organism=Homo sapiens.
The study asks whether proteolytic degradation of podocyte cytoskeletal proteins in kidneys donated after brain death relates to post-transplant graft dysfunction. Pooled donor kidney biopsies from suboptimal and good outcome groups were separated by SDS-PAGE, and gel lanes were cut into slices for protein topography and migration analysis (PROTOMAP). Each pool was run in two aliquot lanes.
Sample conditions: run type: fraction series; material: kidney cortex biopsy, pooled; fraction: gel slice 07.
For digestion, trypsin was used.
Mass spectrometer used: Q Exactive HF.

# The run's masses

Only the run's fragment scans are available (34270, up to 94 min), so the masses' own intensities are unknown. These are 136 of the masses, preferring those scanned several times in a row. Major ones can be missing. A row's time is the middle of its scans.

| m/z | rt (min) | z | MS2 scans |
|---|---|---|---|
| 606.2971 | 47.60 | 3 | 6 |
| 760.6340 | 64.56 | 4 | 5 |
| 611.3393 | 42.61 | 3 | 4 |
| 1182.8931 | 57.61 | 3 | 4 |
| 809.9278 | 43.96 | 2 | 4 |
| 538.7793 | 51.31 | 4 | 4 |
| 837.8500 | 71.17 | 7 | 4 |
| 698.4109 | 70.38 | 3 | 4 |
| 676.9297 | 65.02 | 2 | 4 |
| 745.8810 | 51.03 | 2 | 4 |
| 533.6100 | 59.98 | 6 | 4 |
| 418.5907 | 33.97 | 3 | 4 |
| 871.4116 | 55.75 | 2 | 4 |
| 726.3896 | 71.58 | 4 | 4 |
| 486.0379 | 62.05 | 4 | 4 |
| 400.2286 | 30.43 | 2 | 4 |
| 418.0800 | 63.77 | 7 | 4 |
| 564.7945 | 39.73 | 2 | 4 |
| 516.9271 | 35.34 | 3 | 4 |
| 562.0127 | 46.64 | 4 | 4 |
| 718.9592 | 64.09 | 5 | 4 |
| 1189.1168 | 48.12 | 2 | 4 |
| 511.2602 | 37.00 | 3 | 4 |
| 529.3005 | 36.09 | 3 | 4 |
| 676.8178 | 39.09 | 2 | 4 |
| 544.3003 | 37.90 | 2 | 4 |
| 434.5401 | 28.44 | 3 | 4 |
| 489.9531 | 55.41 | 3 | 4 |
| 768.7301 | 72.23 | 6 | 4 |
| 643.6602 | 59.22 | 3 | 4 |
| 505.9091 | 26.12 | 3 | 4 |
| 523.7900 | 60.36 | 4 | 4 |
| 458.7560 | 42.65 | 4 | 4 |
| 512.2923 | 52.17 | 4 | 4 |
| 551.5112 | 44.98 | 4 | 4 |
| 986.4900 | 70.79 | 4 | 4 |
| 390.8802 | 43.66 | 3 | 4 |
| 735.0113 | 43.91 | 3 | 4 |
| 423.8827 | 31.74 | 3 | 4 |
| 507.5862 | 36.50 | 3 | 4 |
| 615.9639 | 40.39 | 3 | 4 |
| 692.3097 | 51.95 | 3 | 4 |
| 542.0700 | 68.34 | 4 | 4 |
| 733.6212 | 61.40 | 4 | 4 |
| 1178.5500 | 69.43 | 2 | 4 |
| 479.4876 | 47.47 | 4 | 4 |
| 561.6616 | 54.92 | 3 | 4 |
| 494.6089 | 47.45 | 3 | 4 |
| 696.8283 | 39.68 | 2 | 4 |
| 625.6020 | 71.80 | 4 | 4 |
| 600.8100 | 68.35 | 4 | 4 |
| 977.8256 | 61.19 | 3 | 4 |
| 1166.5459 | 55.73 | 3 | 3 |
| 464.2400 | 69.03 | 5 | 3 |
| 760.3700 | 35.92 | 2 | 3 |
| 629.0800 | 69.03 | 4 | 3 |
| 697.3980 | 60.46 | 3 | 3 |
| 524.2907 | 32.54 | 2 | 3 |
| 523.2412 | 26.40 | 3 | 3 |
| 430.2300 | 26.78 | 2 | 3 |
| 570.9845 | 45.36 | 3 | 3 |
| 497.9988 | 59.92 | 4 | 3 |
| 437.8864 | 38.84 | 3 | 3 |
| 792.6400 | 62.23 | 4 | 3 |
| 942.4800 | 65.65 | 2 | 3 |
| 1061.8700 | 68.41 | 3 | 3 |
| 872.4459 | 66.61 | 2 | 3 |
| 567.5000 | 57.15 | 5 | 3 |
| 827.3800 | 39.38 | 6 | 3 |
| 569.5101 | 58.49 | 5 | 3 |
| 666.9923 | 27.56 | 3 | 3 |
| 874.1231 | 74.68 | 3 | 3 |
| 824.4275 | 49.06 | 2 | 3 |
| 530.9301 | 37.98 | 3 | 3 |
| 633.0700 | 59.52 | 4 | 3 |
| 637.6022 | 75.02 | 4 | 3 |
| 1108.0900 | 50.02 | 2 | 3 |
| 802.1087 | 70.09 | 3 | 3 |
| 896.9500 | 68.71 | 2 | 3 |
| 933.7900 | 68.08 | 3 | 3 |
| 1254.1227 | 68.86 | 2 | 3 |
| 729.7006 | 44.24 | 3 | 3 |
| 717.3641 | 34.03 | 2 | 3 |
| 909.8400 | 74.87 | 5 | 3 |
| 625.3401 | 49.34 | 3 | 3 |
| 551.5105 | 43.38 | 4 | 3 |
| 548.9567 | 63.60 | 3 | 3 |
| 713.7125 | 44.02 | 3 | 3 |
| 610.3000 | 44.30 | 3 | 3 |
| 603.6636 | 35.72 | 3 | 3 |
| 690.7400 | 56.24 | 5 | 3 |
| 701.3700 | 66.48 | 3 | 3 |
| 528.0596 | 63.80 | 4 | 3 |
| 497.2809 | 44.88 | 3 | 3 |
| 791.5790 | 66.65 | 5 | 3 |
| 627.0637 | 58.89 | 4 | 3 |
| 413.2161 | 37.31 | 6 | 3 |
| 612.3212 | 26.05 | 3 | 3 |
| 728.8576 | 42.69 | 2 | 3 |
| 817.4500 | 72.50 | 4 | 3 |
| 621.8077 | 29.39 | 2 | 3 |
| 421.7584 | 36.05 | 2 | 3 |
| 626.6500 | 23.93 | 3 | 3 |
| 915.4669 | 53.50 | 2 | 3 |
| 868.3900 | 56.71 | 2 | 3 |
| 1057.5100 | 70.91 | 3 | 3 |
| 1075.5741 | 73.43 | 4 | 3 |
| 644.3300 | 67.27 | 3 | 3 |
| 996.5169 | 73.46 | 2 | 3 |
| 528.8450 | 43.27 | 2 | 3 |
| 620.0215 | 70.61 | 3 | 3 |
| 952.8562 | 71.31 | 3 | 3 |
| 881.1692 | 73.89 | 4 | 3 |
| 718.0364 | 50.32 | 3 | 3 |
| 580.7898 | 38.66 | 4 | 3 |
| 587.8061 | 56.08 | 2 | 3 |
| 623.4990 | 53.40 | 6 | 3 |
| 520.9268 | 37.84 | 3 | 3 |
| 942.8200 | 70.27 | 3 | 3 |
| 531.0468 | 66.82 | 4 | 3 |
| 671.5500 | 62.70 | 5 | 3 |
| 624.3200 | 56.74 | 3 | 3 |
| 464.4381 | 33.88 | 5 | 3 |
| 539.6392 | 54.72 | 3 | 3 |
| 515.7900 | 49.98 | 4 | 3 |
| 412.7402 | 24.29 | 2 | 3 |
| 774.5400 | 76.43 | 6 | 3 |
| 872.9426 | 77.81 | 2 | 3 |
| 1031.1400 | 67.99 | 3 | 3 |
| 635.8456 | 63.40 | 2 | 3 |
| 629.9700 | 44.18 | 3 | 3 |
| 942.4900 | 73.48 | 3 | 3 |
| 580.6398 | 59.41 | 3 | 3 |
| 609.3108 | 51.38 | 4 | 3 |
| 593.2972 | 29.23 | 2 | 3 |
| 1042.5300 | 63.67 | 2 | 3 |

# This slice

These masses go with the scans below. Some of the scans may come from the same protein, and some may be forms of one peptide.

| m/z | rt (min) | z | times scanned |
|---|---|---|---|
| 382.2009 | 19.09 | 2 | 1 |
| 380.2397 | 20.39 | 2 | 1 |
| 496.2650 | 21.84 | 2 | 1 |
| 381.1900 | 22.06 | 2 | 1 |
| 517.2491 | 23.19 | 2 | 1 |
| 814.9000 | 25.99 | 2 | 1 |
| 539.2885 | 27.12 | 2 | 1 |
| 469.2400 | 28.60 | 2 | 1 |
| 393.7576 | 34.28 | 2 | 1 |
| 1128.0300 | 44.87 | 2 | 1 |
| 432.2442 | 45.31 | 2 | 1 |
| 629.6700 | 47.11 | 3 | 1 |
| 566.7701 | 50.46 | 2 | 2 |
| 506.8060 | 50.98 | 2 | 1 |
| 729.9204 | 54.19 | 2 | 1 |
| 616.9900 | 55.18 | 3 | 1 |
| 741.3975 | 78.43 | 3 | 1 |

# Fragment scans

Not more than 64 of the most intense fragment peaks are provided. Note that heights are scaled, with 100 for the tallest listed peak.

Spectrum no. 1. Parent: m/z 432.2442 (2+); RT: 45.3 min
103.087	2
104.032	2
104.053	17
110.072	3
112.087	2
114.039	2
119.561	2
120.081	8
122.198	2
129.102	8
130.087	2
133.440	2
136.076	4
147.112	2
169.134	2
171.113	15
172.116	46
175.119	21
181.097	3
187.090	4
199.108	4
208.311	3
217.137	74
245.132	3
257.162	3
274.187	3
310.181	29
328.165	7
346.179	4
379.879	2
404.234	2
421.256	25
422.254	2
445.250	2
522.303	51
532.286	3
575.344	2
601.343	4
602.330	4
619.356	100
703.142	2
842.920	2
Matched peaks: y1 at 175.12 | y2 at 274.19 | y3 at 421.26 | y4 at 522.30 | y5 at 619.36 | y5++ at 310.18 | b2 at 245.13 | y2-NH3 at 257.16 | y5-H2O at 601.34 | y5-NH3 at 602.33 | a2 at 217.14 | int PT-CO at 171.11 | int PT-H2O at 181.10 | int PT at 199.11 | int PTF-H2O at 328.17 | int PTF at 346.18 | imm. M at 104.05 | imm. R-NH3 at 112.09 | imm. F at 120.08
Candidate sequences:
- MLPTFVR: firm
From: Hexokinase-1 (HK1, P19367) (or a close relative)

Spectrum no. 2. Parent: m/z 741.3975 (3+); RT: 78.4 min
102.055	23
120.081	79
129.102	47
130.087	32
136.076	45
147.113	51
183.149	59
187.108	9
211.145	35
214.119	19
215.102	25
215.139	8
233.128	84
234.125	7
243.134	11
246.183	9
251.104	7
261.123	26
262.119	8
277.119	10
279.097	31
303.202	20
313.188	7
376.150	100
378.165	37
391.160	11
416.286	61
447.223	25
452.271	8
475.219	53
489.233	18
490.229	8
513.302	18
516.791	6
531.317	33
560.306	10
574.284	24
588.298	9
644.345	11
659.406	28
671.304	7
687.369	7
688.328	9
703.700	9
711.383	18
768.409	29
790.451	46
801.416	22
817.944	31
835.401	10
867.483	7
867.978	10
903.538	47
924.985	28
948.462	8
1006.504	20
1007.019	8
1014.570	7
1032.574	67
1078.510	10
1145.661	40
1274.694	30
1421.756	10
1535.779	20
Matched peaks: y1 at 147.11 | y2 at 246.18 | y3 at 303.20 | y4 at 416.29 | y5 at 531.32 | y6 at 659.41 | y7 at 790.45 | y8 at 903.54 | y8++ at 452.27 | y9 at 1032.57 | y9++ at 516.79 | y10 at 1145.66 | y11 at 1274.69 | y12 at 1421.76 | y12++ at 711.38 | y13++ at 768.41 | y14++ at 817.94 | y15++ at 867.48 | y16++ at 924.99 | y18+++ at 703.70 | b2 at 211.15 | b4 at 489.23 | b5 at 588.30 | b6 at 687.37 | b7 at 801.42 | y1-H2O at 129.10 | y1-NH3 at 130.09 | y5-H2O at 513.30 | y9-H2O at 1014.57 | a2 at 183.15 | a5 at 560.31 | int DV-CO at 187.11 | int VN at 214.12 | int DV at 215.10 | int EI-CO at 215.14 | int PY-CO at 233.13 | int NF-CO at 234.13 | int EI at 243.13 | int YD-CO at 251.10 | int PY at 261.12 | int NF at 262.12 | int FE at 277.12 | int YD at 279.10 | int VVN at 313.19 | int PYD at 376.15 | int YDV at 378.17 | int NFE at 391.16 | int PYDV at 475.22 | int VNFE at 490.23 | int PYDVV at 574.28 | int PYDVVN at 688.33 | imm. E at 102.06 | imm. F at 120.08 | imm. Y at 136.08 | y15++ iso1 at 867.98
Candidate sequences:
- LPYDVVNFEIELMKDLGVK: firm
From: Dihydropyrimidine dehydrogenase [NADP(+)] (DPYD, Q12882)

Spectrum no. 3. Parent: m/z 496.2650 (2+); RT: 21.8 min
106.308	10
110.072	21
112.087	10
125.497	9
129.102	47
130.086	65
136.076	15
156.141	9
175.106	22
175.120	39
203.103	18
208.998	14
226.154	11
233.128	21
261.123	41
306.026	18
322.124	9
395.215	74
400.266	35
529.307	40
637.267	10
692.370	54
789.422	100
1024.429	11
Matched peaks: y1 at 175.12 | y3 at 400.27 | y4 at 529.31 | y5 at 692.37 | y6 at 789.42 | y6++ at 395.22 | b2 at 203.10 | a2 at 175.11 | int PK at 226.15 | int PY-CO at 233.13 | int PY at 261.12 | imm. R-NH3 at 112.09 | imm. Y at 136.08
Candidate sequences:
- TTPYEPKR: firm
From: Dihydropyrimidine dehydrogenase [NADP(+)] (DPYD, Q12882)

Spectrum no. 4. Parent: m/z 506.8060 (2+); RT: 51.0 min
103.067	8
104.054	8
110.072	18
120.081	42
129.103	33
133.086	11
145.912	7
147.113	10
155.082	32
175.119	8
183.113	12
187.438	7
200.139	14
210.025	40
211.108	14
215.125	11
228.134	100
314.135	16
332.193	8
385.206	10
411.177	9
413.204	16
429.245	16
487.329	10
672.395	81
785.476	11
Matched peaks: y1 at 147.11 | y6 at 672.40 | y7 at 785.48 | b2 at 228.13 | y1-H2O at 129.10 | b2-NH3 at 211.11 | a2 at 200.14 | int PTD at 314.14 | int PTDV at 413.20
Candidate sequences:
- LNIPTDVLK: fair
From: Endoplasmic reticulum aminopeptidase 2 (ERAP2, Q6P179), if the peptide is right

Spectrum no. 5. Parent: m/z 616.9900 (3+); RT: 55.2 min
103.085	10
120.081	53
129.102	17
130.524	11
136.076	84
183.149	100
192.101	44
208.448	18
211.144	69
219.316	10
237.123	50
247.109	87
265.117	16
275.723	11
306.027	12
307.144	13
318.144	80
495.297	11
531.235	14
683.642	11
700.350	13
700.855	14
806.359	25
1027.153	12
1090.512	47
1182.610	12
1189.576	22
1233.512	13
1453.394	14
Matched peaks: y2 at 307.14 | y4 at 531.24 | y6 at 806.36 | y9 at 1090.51 | y10 at 1189.58 | b2 at 265.12 | y1-H2O at 129.10 | b2-H2O at 247.11 | b3-H2O at 318.14 | a2 at 237.12 | int IP-CO at 183.15 | int IP at 211.14 | imm. F at 120.08 | imm. Y at 136.08
Candidate sequences:
- YTAIPIVGQVFQSHC(cam)K selected as M+1: good
From: Microsomal triglyceride transfer protein large subunit (MTTP, P55157)

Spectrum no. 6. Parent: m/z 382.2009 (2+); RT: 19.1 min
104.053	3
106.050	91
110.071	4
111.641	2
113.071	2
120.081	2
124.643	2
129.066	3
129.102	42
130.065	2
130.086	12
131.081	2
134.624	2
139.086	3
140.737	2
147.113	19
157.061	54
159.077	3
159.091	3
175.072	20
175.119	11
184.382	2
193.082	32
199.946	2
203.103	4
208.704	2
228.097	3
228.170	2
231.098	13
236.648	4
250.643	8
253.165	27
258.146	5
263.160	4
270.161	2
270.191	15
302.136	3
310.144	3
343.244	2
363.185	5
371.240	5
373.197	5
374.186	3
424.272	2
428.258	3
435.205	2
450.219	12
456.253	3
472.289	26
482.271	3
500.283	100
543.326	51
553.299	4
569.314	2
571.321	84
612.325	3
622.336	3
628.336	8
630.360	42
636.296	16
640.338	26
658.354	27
Matched peaks: y1 at 106.05 | y2 at 193.08 | b2 at 270.19 | b3 at 371.24 | b4 at 500.28 | b4++ at 250.64 | b5 at 571.32 | b6 at 658.35 | y2-H2O at 175.07 | b2-NH3 at 253.17 | b4-H2O at 482.27 | b6-H2O at 640.34 | a3 at 343.24 | a4 at 472.29 | a5 at 543.33 | a6 at 630.36 | p-H2O++ at 373.20 | int AS-CO at 131.08 | int AS at 159.08 | int TE-CO at 203.10 | int TE at 231.10 | int TEA at 302.14
Candidate sequences:
- LRTEASS: firm
From: Hexokinase-1 (HK1, P19367)

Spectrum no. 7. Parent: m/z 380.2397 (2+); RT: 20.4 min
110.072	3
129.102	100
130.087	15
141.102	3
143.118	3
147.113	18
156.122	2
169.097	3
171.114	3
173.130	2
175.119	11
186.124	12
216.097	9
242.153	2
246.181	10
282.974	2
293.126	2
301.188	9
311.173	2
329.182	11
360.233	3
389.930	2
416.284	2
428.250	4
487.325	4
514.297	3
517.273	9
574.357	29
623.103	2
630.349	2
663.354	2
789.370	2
Matched peaks: y1 at 147.11 | y2 at 246.18 | y4 at 416.28 | y5 at 487.33 | y6 at 574.36 | b2 at 186.12 | b6 at 514.30 | y1-H2O at 129.10 | y1-NH3 at 130.09 | b2-NH3 at 169.10 | int SAG at 216.10 | int SAGL at 329.18
Candidate sequences:
- GKSAGLVK: firm
From: Inter-alpha-trypsin inhibitor heavy chain H4 (ITIH4, Q14624)

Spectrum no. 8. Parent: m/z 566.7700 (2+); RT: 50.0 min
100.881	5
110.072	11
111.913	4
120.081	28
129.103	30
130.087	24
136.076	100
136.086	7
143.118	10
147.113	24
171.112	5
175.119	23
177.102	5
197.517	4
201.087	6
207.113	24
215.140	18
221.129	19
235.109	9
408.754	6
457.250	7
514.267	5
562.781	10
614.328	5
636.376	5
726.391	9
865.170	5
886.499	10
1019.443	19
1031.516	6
Matched peaks: y1 at 147.11 | y3 at 457.25 | y4 at 514.27 | y9 at 1019.44 | b2 at 171.11 | y1-H2O at 129.10 | y1-NH3 at 130.09 | a2 at 143.12 | imm. F at 120.08 | imm. Y at 136.08
Candidate sequences:
- LGDGFEGFYK: firm
From: Endoplasmic reticulum aminopeptidase 2 (ERAP2, Q6P179)

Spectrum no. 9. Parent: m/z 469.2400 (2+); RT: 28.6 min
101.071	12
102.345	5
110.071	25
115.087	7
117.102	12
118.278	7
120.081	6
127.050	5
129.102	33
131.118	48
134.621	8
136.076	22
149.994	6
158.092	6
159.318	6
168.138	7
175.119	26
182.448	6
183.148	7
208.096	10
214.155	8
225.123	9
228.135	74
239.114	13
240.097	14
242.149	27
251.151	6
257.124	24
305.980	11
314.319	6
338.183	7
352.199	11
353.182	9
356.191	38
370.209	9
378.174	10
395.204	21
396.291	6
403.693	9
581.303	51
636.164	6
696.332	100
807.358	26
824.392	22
Matched peaks: y1 at 175.12 | y2 at 338.18 | y3 at 395.20 | y5 at 581.30 | y6 at 696.33 | y7 at 824.39 | b2 at 242.15 | y1-NH3 at 158.09 | y3-NH3 at 378.17 | y7-NH3 at 807.36 | y7-H2O++ at 403.69 | b2-NH3 at 225.12 | a2 at 214.16 | imm. Q at 101.07 | imm. Y at 136.08
Candidate sequences:
- LQDSVGYR: firm
From: Microsomal triglyceride transfer protein large subunit (MTTP, P55157)

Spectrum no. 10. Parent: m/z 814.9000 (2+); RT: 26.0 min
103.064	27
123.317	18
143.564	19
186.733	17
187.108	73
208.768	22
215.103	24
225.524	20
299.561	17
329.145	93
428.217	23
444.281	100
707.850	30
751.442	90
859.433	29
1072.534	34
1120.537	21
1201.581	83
Matched peaks: y7 at 859.43 | y9 at 1072.53 | y10 at 1201.58 | y12++ at 707.85 | b2 at 215.10 | b3 at 329.15 | b4 at 428.22 | a2 at 187.11
Candidate sequences:
- DVNVENVNQQRGEK: good
From: Microsomal triglyceride transfer protein large subunit (MTTP, P55157)

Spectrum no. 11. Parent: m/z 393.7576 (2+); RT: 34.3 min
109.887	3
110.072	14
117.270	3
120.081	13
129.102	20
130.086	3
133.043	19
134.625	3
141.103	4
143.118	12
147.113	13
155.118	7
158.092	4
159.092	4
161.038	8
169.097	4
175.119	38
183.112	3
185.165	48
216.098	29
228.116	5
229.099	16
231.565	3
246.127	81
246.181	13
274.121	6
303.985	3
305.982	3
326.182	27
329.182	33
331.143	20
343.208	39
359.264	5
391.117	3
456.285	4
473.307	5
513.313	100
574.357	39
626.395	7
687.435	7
Matched peaks: y1 at 147.11 | y2 at 246.18 | y3 at 359.26 | y4 at 473.31 | y5 at 574.36 | y6 at 687.44 | y1-H2O at 129.10 | y1-NH3 at 130.09 | y4-NH3 at 456.29 | a2 at 185.17 | int ITN at 329.18
Candidate sequences:
- VITNLVK: firm
From: Ubiquitin-protein ligase E3C (UBE3C, Q15386)
Likely co-fragmented peptide: C(cam)LGIPAR (2+), giving y1 at 175.12 | b2 at 274.12 | b3 at 331.14 | y3 at 343.21 | y5 at 513.31 | y6 at 626.40

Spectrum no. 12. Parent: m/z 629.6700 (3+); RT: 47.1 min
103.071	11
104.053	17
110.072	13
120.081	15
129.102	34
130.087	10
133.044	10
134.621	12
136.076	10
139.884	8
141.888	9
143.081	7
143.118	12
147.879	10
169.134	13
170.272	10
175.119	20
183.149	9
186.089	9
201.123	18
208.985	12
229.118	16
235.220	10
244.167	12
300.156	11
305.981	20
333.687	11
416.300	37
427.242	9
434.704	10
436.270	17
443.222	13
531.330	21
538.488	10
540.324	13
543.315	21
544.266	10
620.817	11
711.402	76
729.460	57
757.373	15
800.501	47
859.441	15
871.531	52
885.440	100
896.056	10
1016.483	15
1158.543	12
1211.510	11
Matched peaks: y1 at 175.12 | y3 at 416.30 | y4 at 531.33 | y6 at 729.46 | y7 at 800.50 | y8 at 871.53 | y8++ at 436.27 | b4 at 427.24 | b5 at 540.32 | b7 at 757.37 | b9 at 885.44 | b9++ at 443.22 | b10 at 1016.48 | b11++ at 544.27 | b12 at 1158.54 | b9-NH3++ at 434.70 | int AA at 143.08 | int GAG at 186.09 | imm. M at 104.05 | imm. C(cam) at 133.04
Candidate sequences:
- RAAQLC(cam)GAGMAAVVDKIR: good
From: Hexokinase-1 (HK1, P19367)

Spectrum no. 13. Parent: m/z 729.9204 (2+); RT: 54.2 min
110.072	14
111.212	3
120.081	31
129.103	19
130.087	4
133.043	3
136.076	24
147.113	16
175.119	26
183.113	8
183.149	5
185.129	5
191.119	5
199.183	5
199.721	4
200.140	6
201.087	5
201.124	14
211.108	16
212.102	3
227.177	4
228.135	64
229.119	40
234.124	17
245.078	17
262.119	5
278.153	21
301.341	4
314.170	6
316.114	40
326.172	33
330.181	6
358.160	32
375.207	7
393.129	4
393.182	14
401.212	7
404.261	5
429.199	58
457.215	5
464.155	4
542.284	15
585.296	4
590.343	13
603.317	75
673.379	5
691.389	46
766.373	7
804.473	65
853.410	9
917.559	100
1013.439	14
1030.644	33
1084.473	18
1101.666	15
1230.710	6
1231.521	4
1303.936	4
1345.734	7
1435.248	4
Matched peaks: y1 at 175.12 | y3 at 404.26 | y4 at 590.34 | y5 at 691.39 | y6 at 804.47 | y7 at 917.56 | y8 at 1030.64 | y9 at 1101.67 | y10 at 1230.71 | y11 at 1345.73 | y11++ at 673.38 | b2 at 229.12 | b3 at 358.16 | b4 at 429.20 | b5 at 542.28 | b2-H2O at 211.11 | a2 at 201.12 | int AI at 185.13 | int EA at 201.09 | int IL at 227.18 | int DE at 245.08 | int EAI at 314.17 | int DEA at 316.11
Candidate sequences:
- IDEAILITWTKR: firm
From: Hexokinase-1 (HK1, P19367)
Likely co-fragmented peptide: INFAC(cam)SYPLDMK (2+), giving y1 at 147.11 | b2 at 228.14 | y2 at 278.15 | y3 at 393.18 | y5 at 603.32 | y7 at 853.41 | y8 at 1013.44 | y9 at 1084.47

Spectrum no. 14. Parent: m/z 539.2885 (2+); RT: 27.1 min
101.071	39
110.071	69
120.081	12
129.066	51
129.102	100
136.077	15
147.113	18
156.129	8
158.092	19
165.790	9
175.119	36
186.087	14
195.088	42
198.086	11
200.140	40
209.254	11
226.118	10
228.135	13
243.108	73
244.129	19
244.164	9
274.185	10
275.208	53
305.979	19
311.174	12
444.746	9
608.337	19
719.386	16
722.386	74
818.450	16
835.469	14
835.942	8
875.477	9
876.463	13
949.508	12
Matched peaks: y1 at 147.11 | y2 at 275.21 | y5 at 608.34 | y6 at 722.39 | y7 at 835.47 | y8 at 949.51 | b2 at 129.07 | b3 at 243.11 | y1-H2O at 129.10 | y7-NH3 at 818.45 | a2 at 101.07 | int AN-CO at 158.09 | int AN at 186.09 | int NI-CO at 200.14 | int NI at 228.14 | int DK at 244.13 | imm. F at 120.08
Candidate sequences:
- GANINAFDKK: firm
From: Serine/threonine-protein phosphatase 6 regulatory ankyrin repeat subunit A (ANKRD28, O15084) (or a close relative)

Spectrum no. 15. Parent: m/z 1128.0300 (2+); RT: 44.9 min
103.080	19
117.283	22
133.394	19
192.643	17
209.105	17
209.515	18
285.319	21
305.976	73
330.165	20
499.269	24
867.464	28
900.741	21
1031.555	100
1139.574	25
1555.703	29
Matched peaks: y8 at 867.46 | y11 at 1139.57 | y14 at 1555.70 | b3 at 330.17
Candidate sequences:
- SIEELQDWDGQSPATVSHQK: good
From: Dihydropyrimidine dehydrogenase [NADP(+)] (DPYD, Q12882)

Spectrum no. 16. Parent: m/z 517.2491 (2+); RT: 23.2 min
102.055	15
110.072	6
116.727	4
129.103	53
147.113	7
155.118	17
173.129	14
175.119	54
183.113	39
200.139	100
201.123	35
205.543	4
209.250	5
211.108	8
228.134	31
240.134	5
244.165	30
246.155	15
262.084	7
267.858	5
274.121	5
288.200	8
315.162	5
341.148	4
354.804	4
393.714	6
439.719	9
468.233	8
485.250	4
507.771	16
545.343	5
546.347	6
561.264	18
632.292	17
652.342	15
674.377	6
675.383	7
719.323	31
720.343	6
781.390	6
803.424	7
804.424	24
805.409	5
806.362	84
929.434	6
Matched peaks: y1 at 175.12 | y2 at 246.16 | y5 at 561.26 | y6 at 632.29 | y7 at 719.32 | y8 at 806.36 | b2 at 228.13 | b3 at 315.16 | b2-NH3 at 211.11 | a2 at 200.14 | int LS-CO at 173.13 | int LS-H2O at 183.11 | int LS at 201.12 | imm. E at 102.06
Candidate sequences:
- NLSSAGEEAR: firm
From: Plakophilin-4 (PKP4, Q99569)

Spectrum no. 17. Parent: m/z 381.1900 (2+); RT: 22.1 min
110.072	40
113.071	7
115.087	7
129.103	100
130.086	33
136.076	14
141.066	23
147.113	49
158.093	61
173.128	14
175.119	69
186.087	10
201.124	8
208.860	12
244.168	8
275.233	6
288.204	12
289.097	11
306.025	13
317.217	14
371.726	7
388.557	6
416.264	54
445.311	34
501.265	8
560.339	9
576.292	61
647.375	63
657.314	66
Matched peaks: y1 at 175.12 | y2 at 288.20 | y4 at 416.26 | y5 at 576.29 | b2 at 186.09 | a2 at 158.09 | int AC(cam)G at 289.10
Candidate sequences:
- NAC(cam)GALR: good
From: Plakophilin-4 (PKP4, Q99569)

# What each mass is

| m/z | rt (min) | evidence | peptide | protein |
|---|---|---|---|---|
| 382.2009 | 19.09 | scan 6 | LRTEASS | HK1 |
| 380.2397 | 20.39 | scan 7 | GKSAGLVK | ITIH4 |
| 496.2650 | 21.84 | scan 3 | TTPYEPKR | DPYD |
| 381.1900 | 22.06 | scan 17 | NAC(cam)GALR | PKP4 |
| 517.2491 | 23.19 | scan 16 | NLSSAGEEAR | PKP4 |
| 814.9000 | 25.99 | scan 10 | DVNVENVNQQRGEK | MTTP |
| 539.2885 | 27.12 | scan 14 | GANINAFDKK | ANKRD28 (or a close relative) |
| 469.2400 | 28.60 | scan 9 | LQDSVGYR | MTTP |
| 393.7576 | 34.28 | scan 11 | VITNLVK | UBE3C |
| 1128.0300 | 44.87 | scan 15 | SIEELQDWDGQSPATVSHQK | DPYD |
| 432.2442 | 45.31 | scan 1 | MLPTFVR | HK1 (or a close relative) |
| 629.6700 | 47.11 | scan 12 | RAAQLC(cam)GAGMAAVVDKIR | HK1 |
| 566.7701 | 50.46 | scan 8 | LGDGFEGFYK | ERAP2 |
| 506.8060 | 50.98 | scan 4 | LNIPTDVLK (uncertain) | ERAP2, if the peptide is right |
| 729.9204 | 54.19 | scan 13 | IDEAILITWTKR | HK1 |
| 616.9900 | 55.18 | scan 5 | YTAIPIVGQVFQSHC(cam)K selected as M+1 | MTTP |
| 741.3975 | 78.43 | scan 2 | LPYDVVNFEIELMKDLGVK | DPYD |

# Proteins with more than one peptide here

- Scans 1, 6, 12 and 13: 4 peptides of Hexokinase-1 (HK1, P19367). These scans cover residues 63-69, 163-174, 829-846 and 911-917 of its 917 residues. 1 of the peptides could also come from a close relative.
- Scans 2, 3 and 15: 3 peptides of Dihydropyrimidine dehydrogenase [NADP(+)] (DPYD, Q12882). These scans cover residues 236-254, 842-861 and 1008-1015 of its 1025 residues.
- Scans 5, 9 and 10: 3 peptides of Microsomal triglyceride transfer protein large subunit (MTTP, P55157). These scans cover residues 51-58, 86-99 and 284-299 of its 894 residues.
- Scans 16 and 17: 2 peptides of Plakophilin-4 (PKP4, Q99569). These scans cover residues 589-595 and 699-708 of its 1192 residues.